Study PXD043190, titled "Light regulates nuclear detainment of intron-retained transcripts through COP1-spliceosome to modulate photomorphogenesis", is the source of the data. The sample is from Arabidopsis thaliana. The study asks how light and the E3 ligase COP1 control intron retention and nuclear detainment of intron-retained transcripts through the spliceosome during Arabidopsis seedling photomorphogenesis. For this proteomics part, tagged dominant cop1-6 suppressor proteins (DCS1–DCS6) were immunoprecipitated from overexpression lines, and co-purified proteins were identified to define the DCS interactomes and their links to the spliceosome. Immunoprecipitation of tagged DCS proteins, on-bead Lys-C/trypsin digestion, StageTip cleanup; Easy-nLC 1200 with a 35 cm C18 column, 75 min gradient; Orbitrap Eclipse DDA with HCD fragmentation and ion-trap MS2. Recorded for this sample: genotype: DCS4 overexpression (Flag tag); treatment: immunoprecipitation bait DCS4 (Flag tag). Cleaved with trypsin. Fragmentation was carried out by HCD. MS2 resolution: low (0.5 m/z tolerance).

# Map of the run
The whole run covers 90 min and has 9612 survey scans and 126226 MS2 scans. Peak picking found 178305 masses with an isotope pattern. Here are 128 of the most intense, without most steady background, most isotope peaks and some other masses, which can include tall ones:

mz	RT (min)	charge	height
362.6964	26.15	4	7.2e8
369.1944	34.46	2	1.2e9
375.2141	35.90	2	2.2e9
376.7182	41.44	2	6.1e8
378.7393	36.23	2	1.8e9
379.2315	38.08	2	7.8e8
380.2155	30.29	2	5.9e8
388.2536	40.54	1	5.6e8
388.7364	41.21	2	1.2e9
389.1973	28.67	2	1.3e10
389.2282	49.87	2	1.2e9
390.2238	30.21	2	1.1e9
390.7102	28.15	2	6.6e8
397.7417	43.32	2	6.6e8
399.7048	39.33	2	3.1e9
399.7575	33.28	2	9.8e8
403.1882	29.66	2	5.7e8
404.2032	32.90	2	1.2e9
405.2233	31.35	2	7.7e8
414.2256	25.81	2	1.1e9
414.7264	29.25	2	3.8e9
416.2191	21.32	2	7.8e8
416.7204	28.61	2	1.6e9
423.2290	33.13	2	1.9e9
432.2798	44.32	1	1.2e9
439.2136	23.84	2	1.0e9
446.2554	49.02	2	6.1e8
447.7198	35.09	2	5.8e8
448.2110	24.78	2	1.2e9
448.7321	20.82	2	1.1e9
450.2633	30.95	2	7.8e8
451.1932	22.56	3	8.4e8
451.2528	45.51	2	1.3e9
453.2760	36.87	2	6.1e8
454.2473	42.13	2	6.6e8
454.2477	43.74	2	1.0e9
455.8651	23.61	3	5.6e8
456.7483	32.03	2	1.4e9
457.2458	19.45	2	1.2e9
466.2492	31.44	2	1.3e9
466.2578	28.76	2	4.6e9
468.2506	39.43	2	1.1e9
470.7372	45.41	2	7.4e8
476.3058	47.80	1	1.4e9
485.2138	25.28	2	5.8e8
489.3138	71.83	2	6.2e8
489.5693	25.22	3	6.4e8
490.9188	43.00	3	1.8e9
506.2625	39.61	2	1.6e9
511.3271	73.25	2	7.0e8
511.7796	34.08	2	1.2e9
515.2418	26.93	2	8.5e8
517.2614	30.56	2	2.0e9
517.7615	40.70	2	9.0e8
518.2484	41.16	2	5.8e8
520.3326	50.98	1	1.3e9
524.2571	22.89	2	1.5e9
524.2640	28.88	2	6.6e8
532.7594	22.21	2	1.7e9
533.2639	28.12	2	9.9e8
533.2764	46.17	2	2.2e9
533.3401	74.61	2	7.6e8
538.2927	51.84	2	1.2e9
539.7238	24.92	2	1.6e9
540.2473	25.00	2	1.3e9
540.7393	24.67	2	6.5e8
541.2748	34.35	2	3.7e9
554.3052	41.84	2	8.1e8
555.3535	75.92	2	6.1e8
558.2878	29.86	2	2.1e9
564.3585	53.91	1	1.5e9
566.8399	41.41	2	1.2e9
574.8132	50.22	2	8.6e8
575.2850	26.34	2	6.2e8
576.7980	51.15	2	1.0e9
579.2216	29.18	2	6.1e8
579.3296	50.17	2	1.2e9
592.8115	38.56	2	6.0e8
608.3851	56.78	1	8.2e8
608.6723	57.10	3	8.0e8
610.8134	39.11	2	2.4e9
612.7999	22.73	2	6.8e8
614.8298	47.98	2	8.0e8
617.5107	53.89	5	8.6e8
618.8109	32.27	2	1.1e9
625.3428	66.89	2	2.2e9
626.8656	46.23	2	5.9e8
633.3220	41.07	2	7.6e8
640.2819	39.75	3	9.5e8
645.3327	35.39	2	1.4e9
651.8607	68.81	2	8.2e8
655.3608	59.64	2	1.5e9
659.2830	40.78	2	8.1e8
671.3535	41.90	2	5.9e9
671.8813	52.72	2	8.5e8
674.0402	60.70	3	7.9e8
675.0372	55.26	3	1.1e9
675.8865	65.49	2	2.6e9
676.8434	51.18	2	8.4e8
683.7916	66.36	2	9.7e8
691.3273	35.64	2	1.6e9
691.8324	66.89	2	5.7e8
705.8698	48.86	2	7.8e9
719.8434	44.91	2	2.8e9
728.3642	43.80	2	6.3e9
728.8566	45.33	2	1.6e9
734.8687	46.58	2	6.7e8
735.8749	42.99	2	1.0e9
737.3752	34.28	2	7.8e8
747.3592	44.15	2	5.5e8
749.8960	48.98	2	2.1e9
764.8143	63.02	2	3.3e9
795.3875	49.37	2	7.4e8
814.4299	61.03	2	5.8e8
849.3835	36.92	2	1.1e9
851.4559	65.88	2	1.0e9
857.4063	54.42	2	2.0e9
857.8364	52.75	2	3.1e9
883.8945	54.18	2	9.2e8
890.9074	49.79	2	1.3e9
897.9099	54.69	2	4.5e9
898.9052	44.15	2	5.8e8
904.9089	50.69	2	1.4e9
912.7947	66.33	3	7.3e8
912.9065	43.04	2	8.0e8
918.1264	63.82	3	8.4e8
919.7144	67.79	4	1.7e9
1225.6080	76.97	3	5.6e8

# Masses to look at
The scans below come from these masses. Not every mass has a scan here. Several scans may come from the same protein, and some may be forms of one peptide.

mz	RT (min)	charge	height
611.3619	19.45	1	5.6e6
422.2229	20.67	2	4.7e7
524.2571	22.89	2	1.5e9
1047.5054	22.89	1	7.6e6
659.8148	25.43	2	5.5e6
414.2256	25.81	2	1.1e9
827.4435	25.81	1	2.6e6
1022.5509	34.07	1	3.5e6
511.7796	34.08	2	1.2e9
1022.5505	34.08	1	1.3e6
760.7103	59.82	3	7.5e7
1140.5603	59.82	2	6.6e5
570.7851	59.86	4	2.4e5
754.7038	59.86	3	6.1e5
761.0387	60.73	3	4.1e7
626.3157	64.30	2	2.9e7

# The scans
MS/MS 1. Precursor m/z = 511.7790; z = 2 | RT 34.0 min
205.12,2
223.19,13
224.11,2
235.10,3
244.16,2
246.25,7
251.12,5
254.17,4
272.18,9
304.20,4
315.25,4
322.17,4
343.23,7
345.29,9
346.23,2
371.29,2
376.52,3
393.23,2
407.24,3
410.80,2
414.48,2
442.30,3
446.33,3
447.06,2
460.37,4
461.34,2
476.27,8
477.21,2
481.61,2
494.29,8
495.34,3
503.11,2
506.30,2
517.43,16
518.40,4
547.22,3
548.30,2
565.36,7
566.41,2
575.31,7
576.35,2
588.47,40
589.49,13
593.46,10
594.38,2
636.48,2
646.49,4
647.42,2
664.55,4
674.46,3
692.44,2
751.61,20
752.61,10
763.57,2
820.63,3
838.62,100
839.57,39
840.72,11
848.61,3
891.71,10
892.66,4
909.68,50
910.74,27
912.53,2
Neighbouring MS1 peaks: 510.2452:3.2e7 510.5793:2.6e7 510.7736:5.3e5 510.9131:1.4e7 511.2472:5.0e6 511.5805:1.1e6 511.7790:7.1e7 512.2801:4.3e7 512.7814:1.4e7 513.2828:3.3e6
Assignments: y2 +VK at 246.25, y3 +V at 345.29, y4 +D at 460.37, y5 +G at 517.43, y6 +A at 588.47, y7 +Y at 751.61, y8 +S at 838.62, y9 +A at 909.68, b3 +IAS at 272.18, b5 +YA at 506.30, y4-H2O at 442.30, y8-H2O at 820.63, y9-H2O at 891.71, b3-H2O at 254.17, a3 at 244.16, a9 at 848.61, y5 M+1 at 518.40, y6 M+1 at 589.49, y7 M+1 at 752.61, y8 M+1 at 839.57, y9 M+1 at 910.74
Best match: IASYAGDVVK
Conf.: very strong

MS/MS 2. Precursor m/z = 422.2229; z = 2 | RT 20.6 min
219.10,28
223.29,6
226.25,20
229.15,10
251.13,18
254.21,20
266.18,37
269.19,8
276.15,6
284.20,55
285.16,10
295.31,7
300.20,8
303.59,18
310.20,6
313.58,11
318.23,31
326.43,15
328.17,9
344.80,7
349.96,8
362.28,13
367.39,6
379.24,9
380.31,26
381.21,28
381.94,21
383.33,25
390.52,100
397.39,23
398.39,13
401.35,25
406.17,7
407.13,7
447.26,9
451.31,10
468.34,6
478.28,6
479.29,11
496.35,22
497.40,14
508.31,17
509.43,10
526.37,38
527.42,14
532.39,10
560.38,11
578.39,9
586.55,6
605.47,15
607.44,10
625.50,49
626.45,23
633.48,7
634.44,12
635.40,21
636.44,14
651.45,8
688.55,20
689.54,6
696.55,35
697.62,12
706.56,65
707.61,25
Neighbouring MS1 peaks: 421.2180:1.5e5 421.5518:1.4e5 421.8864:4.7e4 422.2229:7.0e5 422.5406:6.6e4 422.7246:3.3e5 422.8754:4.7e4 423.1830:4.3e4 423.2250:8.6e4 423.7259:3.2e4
Assignments: y2 +HK at 284.20, y3 +I at 397.39, y4 +E at 526.37, y5 +V at 625.50, y6 +A at 696.55, b2 +M[Oxidation]A at 219.10, b3 +V at 318.23, b4 +E at 447.26, b5 +I at 560.38, y2-H2O at 266.18, y3-H2O at 379.24, y3-NH3 at 380.31, b3-H2O at 300.20, y4 M+1 at 527.42, y5 M+1 at 626.45, y6 M+1 at 697.62
Best match: M[Oxidation]AVEIHK
Conf.: very strong

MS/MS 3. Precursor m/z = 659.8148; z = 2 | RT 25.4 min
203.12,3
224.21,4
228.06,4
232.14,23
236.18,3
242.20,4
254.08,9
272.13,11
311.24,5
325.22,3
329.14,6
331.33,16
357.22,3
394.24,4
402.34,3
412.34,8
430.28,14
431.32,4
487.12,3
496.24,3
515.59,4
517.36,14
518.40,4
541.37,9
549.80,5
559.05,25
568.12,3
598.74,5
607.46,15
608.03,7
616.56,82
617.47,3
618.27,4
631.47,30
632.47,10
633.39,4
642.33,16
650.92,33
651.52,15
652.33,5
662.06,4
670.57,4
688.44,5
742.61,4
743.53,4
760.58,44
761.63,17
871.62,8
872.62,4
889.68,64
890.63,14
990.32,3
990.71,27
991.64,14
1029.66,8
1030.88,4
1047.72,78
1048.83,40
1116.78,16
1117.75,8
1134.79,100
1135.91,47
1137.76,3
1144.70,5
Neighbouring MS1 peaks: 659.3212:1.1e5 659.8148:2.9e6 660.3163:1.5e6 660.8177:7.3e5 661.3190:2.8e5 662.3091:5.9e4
Assignments: y2 +GR at 232.14, y3 +V at 331.33, y5 +SV at 517.36, y6 +N at 631.47, y7 +E at 760.58, y8 +E at 889.68, y9 +T at 990.71, y10 +G at 1047.72, y11 +S at 1134.79, y11^2 at 568.12, y12^2 +P at 616.56, b3 +SPS at 272.13, b4 +G at 329.14, b7 +TEE at 688.44, b12 at 1144.70, y7-H2O at 742.61, y7-NH3 at 743.53, y10-H2O at 1029.66, y12-H2O^2 at 607.46, b3-H2O at 254.08, b4-H2O at 311.24, b6-H2O at 541.37, a5 at 402.34, b5 or y4 at 430.28, y11-H2O^2 or b6 at 559.05, y8-H2O or b9-H2O at 871.62, y11-H2O or a12 at 1116.78, p-H2O^2 at 650.92, y5 M+1 at 518.40, y6 M+1 at 632.47, y7 M+1 at 761.63, y8 M+1 at 890.63, y9 M+1 at 991.64, y10 M+1 at 1048.83, y11 M+1 at 1135.91
Best match: SPSGTEENSVVGR
Conf.: very strong

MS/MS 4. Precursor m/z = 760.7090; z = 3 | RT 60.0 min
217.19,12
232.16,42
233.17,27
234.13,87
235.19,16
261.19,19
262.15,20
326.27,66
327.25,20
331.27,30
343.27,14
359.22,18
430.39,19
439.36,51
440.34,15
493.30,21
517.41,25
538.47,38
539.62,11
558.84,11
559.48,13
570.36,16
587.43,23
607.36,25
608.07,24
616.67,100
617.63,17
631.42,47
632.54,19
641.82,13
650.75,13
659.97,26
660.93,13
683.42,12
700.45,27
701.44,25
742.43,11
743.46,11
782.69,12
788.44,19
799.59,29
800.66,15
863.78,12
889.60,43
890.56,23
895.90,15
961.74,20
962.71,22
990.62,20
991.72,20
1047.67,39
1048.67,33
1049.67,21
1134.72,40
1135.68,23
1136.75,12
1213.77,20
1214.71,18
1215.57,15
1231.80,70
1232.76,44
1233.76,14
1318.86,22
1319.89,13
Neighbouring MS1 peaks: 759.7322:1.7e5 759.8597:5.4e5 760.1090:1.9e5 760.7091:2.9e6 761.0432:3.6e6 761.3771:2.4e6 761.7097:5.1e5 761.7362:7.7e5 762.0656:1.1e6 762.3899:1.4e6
Relative to scan 3, this peptide measures about 961.49 Da heavier. The peaks in common include scan 3's y2, y5, y6, y8, y9, y10, y11 and y12^2.
Assignments: y2 +GR at 232.16, y4 +VV at 430.39, y5 +S at 517.41, y6 +N at 631.42, y8 +EE at 889.60, y9 +T at 990.62, y10 +G at 1047.67, y11 +S at 1134.72, y12 +P at 1231.80, y12^2 at 616.67, y13 +S at 1318.86, y13^2 at 659.97, y18^2 at 961.74, b2 +NF at 262.15, b3 +P at 359.22, b5 +VE at 587.43, b6 +I at 700.45, b7 +V at 799.59, b8 +Y at 962.71, b5-NH3 at 570.36, a2 at 234.13, y3 or a3 at 331.27, y6 M+1 at 632.54, b7 M+1 at 800.66, y8 M+1 at 890.56, y10 M+1 at 1048.67, y11 M+1 at 1135.68, y12 M+1 at 1232.76, y13 M+1 at 1319.89
Best match: NFPVEIVYSPSGTEENSVVGR
Conf.: very strong

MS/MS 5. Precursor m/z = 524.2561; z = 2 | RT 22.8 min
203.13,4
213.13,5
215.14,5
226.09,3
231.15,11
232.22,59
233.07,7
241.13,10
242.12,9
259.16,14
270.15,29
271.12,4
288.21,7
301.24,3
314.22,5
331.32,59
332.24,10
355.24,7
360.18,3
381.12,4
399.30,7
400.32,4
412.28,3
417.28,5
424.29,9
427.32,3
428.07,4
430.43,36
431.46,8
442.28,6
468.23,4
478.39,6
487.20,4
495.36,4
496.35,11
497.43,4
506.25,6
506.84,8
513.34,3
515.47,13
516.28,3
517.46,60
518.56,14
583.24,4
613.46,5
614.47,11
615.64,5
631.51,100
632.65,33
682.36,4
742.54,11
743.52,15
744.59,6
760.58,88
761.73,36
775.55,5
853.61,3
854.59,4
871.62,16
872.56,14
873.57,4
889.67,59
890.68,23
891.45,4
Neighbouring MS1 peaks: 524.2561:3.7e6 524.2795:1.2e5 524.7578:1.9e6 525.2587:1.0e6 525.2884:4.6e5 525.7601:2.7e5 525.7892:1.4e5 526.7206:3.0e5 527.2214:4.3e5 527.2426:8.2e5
Relative to scan 3, the neutral mass is about 271.12 Da lighter. Recurring here: scan 3's y2, y3, y5, y6, y7 and y8. Shifted by that mass: scan 3's b7 to 417.28 (b4 here), b12 to 873.57 (b9 here).
Assignments: y2 +GR at 232.22, y3 +V at 331.32, y4 +V at 430.43, y5 +S at 517.46, y5^2 at 259.16, y6 +N at 631.51, y7 +E at 760.58, y8 +E at 889.67, b3 +GTE at 288.21, b4 +E at 417.28, b9 at 873.57, y6-H2O at 613.46, y6-NH3 at 614.47, y7-H2O at 742.54, y7-NH3 at 743.52, y8-H2O at 871.62, b3-H2O at 270.15, b4-H2O at 399.30, b5-H2O at 513.34, p-H2O^2 at 515.47, y4 M+1 at 431.46, y5 M+1 at 518.56, y6-NH3 M+1 at 615.64, y6 M+1 at 632.65, y7-NH3 M+1 at 744.59, y7 M+1 at 761.73, y8 M+1 at 890.68
Best match: GTEENSVVGR
Conf.: very strong

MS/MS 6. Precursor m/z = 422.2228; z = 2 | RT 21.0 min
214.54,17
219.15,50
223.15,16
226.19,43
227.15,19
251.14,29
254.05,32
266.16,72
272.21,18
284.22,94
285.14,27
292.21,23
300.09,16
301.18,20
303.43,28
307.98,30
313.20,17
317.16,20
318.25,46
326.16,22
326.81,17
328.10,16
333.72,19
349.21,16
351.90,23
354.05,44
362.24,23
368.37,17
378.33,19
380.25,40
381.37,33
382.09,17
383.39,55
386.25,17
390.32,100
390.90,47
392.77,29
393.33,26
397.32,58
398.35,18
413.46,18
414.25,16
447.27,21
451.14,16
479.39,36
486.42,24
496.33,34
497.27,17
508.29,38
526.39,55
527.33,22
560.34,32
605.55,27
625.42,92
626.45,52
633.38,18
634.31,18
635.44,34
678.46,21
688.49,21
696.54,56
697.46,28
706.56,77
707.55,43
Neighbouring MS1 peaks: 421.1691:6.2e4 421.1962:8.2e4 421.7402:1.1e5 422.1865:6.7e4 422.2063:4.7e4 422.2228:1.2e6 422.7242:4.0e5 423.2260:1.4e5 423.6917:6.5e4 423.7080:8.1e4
Same precursor as scan 2 and at about the same time. The peaks in common include scan 2's b3, b4, b5, y2, y3, y4, y5 and y6.
Assignments: y2 +HK at 284.22, y3 +I at 397.32, y4 +E at 526.39, y5 +V at 625.42, y5^2 at 313.20, y6 +A at 696.54, b2 +M[Oxidation]A at 219.15, b3 +V at 318.25, b4 +E at 447.27, b5 +I at 560.34, y6-H2O at 678.46, p-H2O^2 at 413.46, y3 M+1 at 398.35, y4 M+1 at 527.33
Best match: M[Oxidation]AVEIHK
Conf.: very strong

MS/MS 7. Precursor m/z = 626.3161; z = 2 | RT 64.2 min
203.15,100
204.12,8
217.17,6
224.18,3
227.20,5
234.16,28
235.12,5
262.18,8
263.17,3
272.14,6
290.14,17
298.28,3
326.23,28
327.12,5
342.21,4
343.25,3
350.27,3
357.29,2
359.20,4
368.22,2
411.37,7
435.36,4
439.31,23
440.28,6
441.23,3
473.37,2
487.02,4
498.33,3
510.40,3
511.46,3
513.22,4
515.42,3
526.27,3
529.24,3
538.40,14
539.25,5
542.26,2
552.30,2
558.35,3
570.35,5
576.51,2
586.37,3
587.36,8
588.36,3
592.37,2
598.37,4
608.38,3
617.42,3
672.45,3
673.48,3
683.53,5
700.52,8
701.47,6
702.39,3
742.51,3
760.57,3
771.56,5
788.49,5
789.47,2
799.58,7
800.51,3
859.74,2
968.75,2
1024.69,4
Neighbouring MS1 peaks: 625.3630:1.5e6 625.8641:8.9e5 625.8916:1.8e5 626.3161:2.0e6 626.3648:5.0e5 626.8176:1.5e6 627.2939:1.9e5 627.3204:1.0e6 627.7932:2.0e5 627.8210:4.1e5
Against scan 4, this peptide measures about 1028.49 Da lighter. Recurring here: that scan's b2, b3, b5, b6 and b7. Shifted by that mass: scan 4's y12 to 203.15 (y2 here), y13 to 290.14 (y3 here).
Assignments: y2 +PS at 203.15, y3 +S at 290.14, y5 +VY at 552.30, b2 +NF at 262.18, b3 +P at 359.20, b5 +VE at 587.36, b6 +I at 700.52, b7 +V at 799.58, y3-H2O at 272.14, b3-NH3 at 342.21, b5-NH3 at 570.35, a2 at 234.16, a6 at 672.45, b5 M+1 at 588.36, b7 M+1 at 800.51
Best match: NFPVEIVYSPS
Conf.: very strong

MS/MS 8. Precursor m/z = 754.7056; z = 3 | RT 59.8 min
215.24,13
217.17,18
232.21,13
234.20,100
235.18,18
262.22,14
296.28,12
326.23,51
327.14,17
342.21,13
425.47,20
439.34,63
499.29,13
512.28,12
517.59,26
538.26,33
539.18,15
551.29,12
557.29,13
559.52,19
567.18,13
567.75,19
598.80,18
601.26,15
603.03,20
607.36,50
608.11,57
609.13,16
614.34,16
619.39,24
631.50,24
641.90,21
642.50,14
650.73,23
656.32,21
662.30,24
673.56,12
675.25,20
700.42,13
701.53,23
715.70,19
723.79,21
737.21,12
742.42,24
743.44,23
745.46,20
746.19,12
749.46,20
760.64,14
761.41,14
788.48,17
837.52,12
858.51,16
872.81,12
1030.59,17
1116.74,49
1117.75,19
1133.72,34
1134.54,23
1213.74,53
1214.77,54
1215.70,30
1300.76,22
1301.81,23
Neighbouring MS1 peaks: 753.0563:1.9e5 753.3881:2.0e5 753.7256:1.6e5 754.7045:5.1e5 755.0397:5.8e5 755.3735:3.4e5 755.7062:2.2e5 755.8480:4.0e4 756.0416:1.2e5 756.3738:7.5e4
Assignments: no assignments
Best match: not identified

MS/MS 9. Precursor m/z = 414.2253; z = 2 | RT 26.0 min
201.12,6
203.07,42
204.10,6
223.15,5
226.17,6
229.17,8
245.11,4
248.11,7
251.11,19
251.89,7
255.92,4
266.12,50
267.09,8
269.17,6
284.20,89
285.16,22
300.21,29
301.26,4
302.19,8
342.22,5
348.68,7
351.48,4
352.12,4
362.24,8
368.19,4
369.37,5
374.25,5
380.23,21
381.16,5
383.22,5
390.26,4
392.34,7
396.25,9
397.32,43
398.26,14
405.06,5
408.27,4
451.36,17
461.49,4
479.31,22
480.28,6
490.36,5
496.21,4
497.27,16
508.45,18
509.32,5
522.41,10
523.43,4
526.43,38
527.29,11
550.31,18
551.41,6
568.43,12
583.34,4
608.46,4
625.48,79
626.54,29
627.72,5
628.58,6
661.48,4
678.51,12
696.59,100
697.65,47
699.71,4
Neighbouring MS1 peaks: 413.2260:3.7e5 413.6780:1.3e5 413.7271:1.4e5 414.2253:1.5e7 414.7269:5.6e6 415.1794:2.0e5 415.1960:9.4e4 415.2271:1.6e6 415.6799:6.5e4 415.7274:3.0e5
Relative to scan 6, the neutral mass is about 16.00 Da lighter. The peaks in common include that scan's y2, y3, y4, y5 and y6. Moved by the same mass: that scan's b2 to 203.07, b3 to 302.19.
Assignments: y2 +HK at 284.20, y3 +I at 397.32, y4 +E at 526.43, y5 +V at 625.48, y6 +A at 696.59, b2 +MA at 203.07, b3 +V at 302.19, y2-H2O at 266.12, y3-NH3 at 380.23, y6-H2O at 678.51, y3-NH3 M+1 at 381.16, y3 M+1 at 398.26, y4 M+1 at 527.29, y5 M+1 at 626.54, y6 M+1 at 697.65
Best match: MAVEIHK
Conf.: very strong

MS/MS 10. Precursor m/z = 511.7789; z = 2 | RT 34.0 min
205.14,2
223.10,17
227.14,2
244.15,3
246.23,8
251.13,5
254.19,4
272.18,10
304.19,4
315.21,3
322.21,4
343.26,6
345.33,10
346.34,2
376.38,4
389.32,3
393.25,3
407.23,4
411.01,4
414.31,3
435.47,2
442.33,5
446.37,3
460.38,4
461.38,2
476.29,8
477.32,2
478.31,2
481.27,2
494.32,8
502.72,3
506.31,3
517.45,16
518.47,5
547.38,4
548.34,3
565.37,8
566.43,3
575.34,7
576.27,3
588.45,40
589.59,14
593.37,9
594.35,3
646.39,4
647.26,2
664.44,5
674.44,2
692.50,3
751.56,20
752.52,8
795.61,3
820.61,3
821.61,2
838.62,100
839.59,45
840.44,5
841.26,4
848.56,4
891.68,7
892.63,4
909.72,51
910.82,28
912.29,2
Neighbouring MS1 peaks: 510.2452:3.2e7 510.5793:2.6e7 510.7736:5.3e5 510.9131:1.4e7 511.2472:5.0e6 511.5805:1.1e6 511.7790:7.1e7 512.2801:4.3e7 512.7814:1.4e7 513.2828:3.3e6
The same precursor as scan 1 and at about the same time. Shared peaks include that scan's y2, y3, y4, y5, y6, y7, y8 and y9.
Assignments: y2 +VK at 246.23, y3 +V at 345.33, y4 +D at 460.38, y5 +G at 517.45, y6 +A at 588.45, y7 +Y at 751.56, y8 +S at 838.62, y9 +A at 909.72, b3 +IAS at 272.18, b4 +Y at 435.47, b5 +A at 506.31, y8-H2O at 820.61, b3-H2O at 254.19, y5 M+1 at 518.47, y6 M+1 at 589.59, y7 M+1 at 752.52, y8 M+1 at 839.59, y9 M+1 at 910.82
Best match: IASYAGDVVK
Conf.: very strong

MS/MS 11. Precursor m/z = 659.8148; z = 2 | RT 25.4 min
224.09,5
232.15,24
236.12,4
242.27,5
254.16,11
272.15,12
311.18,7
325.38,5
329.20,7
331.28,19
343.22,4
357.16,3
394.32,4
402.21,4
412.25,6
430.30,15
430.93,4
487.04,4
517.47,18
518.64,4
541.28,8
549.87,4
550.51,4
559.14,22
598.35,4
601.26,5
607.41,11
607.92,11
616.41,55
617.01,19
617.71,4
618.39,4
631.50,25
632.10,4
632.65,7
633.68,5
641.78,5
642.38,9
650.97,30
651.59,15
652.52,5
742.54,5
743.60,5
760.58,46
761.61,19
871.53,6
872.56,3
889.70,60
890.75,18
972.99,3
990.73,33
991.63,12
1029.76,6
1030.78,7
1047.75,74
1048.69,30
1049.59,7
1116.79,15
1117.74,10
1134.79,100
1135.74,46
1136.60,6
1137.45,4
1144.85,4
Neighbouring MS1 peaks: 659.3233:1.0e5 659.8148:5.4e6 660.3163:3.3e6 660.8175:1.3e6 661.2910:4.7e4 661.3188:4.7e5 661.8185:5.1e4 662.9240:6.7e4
The same precursor as scan 3 and at about the same time. Shared peaks include that scan's y5, y6, y7, y8, y9, y10, y11 and y12^2.
Assignments: y2 +GR at 232.15, y3 +V at 331.28, y5 +SV at 517.47, y6 +N at 631.50, y7 +E at 760.58, y8 +E at 889.70, y9 +T at 990.73, y10 +G at 1047.75, y11 +S at 1134.79, y12^2 +P at 616.41, b3 +SPS at 272.15, b4 +G at 329.20, b12 at 1144.85, y7-H2O at 742.54, y7-NH3 at 743.60, y10-H2O at 1029.76, y12-H2O^2 at 607.41, b3-H2O at 254.16, b4-H2O at 311.18, b5-H2O at 412.25, b6-H2O at 541.28, a5 at 402.21, b5 or y4 at 430.30, y11-H2O^2 or b6 at 559.14, y11-H2O or a12 at 1116.79, p-H2O^2 at 650.97, y5 M+1 at 518.64, y7 M+1 at 761.61, y8 M+1 at 890.75, y9 M+1 at 991.63, y10 M+1 at 1048.69, y11 M+1 at 1135.74
Best match: SPSGTEENSVVGR
Conf.: very strong

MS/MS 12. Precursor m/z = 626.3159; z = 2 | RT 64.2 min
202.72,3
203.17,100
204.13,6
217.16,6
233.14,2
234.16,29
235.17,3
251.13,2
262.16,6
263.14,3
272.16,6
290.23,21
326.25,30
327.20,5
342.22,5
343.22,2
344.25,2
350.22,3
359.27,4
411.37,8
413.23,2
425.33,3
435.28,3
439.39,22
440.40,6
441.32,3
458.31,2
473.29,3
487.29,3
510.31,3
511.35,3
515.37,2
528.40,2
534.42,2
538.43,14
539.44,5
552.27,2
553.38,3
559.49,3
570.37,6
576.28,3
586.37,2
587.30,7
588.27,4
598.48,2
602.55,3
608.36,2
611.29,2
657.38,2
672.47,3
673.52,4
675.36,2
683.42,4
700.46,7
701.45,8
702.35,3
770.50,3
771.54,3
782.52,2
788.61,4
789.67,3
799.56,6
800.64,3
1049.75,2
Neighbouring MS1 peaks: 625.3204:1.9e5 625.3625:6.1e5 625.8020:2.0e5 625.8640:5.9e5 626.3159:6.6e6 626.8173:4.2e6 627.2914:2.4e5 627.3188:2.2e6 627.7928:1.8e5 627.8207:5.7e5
The same precursor as scan 7 and at about the same time. Recurring here: that scan's b2, b3, b5, b6, b7, y2, y3 and y5.
Assignments: y2 +PS at 203.17, y3 +S at 290.23, y5 +VY at 552.27, b2 +NF at 262.16, b3 +P at 359.27, b4 +V at 458.31, b5 +E at 587.30, b6 +I at 700.46, b7 +V at 799.56, b9 +YS at 1049.75, y3-H2O at 272.16, y4-H2O at 435.28, y5-H2O at 534.42, b3-NH3 at 342.22, b5-NH3 at 570.37, b6-NH3 at 683.42, b7-NH3 at 782.52, a2 at 234.16, a6 at 672.47, b7 M+1 at 800.64
Best match: NFPVEIVYSPS
Conf.: very strong

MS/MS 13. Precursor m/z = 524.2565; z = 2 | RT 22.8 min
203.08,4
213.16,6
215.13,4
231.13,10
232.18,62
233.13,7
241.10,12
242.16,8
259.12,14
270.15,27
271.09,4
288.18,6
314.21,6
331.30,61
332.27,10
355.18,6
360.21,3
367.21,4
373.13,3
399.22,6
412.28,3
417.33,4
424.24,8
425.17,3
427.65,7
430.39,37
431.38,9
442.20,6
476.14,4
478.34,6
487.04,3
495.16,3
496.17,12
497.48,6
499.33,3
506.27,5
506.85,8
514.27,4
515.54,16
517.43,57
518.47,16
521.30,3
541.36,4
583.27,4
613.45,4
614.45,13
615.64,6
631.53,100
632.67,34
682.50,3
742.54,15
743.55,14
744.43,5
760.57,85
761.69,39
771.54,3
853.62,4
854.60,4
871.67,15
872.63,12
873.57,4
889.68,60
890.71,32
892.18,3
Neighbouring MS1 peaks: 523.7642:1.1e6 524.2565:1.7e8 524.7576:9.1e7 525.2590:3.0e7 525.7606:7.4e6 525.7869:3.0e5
Same precursor as scan 5 and at about the same time. Recurring here: scan 5's y2, y3, y4, y5, y5^2, y6, y7 and y8.
Assignments: y2 +GR at 232.18, y3 +V at 331.30, y4 +V at 430.39, y5 +S at 517.43, y5^2 at 259.12, y6 +N at 631.53, y7 +E at 760.57, y8 +E at 889.68, y9^2 +T at 496.17, b3 +GTE at 288.18, b4 +E at 417.33, y2-NH3 at 215.13, y3-NH3 at 314.21, y4-H2O at 412.28, y5-H2O at 499.33, y6-H2O at 613.45, y6-NH3 at 614.45, y7-H2O at 742.54, y8-H2O at 871.67, b3-H2O at 270.15, b4-H2O at 399.22, b5-NH3 at 514.27, p-H2O^2 at 515.54, y4 M+1 at 431.38, y5 M+1 at 518.47, y6-NH3 M+1 at 615.64, y6 M+1 at 632.67, y7 M+1 at 761.69, y8 M+1 at 890.71
Best match: GTEENSVVGR
Conf.: very strong

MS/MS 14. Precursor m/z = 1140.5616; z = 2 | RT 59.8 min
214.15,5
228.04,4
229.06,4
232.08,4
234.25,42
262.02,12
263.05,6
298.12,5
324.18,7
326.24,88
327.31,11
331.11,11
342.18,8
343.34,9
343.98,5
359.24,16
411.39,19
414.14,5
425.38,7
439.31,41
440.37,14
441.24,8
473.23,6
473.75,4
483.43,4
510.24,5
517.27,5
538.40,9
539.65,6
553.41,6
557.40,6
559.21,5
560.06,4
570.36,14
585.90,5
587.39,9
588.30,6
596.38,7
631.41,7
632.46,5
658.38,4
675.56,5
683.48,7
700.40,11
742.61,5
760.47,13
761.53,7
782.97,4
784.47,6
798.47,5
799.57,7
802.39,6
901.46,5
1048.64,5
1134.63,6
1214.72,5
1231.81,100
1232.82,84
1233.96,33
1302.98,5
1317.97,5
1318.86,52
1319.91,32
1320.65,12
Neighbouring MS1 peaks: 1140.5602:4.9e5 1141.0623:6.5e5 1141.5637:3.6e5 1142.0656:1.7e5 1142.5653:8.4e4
Same neutral mass as scan 4, in a different charge state and at about the same time. Recurring here: scan 4's b6, b7, y2, y5, y6, y11, y12 and y13.
Assignments: y2 +GR at 232.08, y5 +SVV at 517.27, y6 +N at 631.41, y7 +E at 760.47, y11 at 1134.63, y12 +P at 1231.81, y13 +S at 1318.86, b2 +NF at 262.02, b3 +P at 359.24, b5 +VE at 587.39, b6 +I at 700.40, b7 +V at 799.57, y2-H2O at 214.15, y7-H2O at 742.61, y12-NH3 at 1214.72, b3-NH3 at 342.18, b5-NH3 at 570.36, b6-NH3 at 683.48, a2 at 234.25, y3 or a3 at 331.11, y7 M+1 at 761.53, y12 M+1 at 1232.82, y13 M+1 at 1319.91
Best match: NFPVEIVYSPSGTEENSVVGR
Conf.: very strong

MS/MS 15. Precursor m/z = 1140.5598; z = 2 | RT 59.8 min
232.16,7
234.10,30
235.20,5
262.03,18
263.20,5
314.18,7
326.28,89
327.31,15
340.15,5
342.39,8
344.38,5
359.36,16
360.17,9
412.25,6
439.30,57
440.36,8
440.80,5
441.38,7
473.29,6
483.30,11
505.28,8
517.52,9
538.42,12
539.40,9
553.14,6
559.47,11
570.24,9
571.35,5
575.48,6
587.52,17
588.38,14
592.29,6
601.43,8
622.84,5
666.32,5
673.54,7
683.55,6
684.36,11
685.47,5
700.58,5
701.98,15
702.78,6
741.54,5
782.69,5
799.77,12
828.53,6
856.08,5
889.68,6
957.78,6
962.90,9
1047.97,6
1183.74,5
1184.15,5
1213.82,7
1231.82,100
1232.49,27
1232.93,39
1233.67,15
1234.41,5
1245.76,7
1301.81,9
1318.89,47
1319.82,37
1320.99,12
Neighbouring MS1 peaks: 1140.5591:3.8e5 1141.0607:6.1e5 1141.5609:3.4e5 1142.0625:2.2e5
The same neutral mass as scan 4, in a different charge state and at about the same time. Recurring here: scan 4's b6, b7, b8, y2, y5, y8, y12 and y13.
Assignments: y2 +GR at 232.16, y5 +SVV at 517.52, y8 +EEN at 889.68, y12 at 1231.82, y13 +S at 1318.89, y14^2 +Y at 741.54, b2 +NF at 262.03, b3 +P at 359.36, b5 +VE at 587.52, b6 +I at 700.58, b7 +V at 799.77, b8 +Y at 962.90, y12-H2O at 1213.82, y13-NH3 at 1301.81, b3-NH3 at 342.39, b6-NH3 at 683.55, b7-NH3 at 782.69, a2 at 234.10, a5 at 559.47, y13 M+1 at 1319.82
Best match: NFPVEIVYSPSGTEENSVVGR
Conf.: very strong

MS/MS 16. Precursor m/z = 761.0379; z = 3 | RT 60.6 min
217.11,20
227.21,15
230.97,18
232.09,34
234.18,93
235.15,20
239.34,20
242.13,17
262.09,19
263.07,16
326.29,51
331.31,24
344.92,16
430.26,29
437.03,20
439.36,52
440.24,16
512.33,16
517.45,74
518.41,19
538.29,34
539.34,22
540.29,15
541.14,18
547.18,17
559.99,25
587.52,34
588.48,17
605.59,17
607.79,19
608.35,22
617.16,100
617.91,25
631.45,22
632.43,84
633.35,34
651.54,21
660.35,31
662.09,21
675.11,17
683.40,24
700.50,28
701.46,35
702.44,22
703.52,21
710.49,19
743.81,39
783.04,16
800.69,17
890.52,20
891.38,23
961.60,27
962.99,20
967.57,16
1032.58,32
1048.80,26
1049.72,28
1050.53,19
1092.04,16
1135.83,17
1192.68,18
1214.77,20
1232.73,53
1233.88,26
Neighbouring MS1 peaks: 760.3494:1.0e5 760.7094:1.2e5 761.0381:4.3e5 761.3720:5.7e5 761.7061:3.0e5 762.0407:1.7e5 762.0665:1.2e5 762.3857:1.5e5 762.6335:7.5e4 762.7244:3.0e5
Against scan 14, this peptide measures about 0.98 Da heavier. Recurring here: that scan's b2, b5, b6, y2 and y5.
Assignments: y2 +GR at 232.09, y3 +V at 331.31, y4 +V at 430.26, y5 +S at 517.45, y6 +N[Deamidated] at 632.43, y8 +EE at 890.52, y10 +GT at 1048.80, y11 +S at 1135.83, y12 +P at 1232.73, y12^2 at 617.16, y13^2 +S at 660.35, b2 +NF at 262.09, b5 +PVE at 587.52, b6 +I at 700.50, b9 +VYS at 1049.72, b6-NH3 at 683.40, b9-NH3 at 1032.58, a2 at 234.18, y5 M+1 at 518.41, b5 M+1 at 588.48, y6 M+1 at 633.35, b9 M+1 at 1050.53
Best match: NFPVEIVYSPSGTEEN[Deamidated]SVVGR
Conf.: strong

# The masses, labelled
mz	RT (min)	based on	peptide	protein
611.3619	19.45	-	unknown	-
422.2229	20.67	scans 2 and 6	M[Oxidation]AVEIHK	At4g01020 (or a close relative)
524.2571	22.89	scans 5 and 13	GTEENSVVGR	At4g01020
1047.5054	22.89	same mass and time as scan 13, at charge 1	GTEENSVVGR	At4g01020
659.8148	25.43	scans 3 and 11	SPSGTEENSVVGR	At4g01020
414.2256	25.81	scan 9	MAVEIHK	At4g01020 (or a close relative)
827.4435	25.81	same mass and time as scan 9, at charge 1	MAVEIHK	At4g01020 (or a close relative)
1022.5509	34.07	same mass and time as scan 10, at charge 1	IASYAGDVVK	At4g01020
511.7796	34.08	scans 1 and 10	IASYAGDVVK	At4g01020
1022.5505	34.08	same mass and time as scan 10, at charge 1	IASYAGDVVK	At4g01020
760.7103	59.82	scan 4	NFPVEIVYSPSGTEENSVVGR	At4g01020
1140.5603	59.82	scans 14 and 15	NFPVEIVYSPSGTEENSVVGR	At4g01020
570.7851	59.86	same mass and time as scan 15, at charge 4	NFPVEIVYSPSGTEENSVVGR	At4g01020
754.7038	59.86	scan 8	unknown	-
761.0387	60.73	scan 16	NFPVEIVYSPSGTEEN[Deamidated]SVVGR	At4g01020
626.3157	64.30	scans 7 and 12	NFPVEIVYSPS	At4g01020 (or a close relative)

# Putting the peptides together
- Scans 1, 2, 3, 4, 5, 6, 7, 9, 10, 11, 12, 13, 14, 15 and 16: 6 peptides of ATP-dependent RNA helicase DEAH11, chloroplastic (At4g01020, P0CE10). These scans cover residues 480-517 of its 1787 residues. 2 of the peptides could also come from a close relative.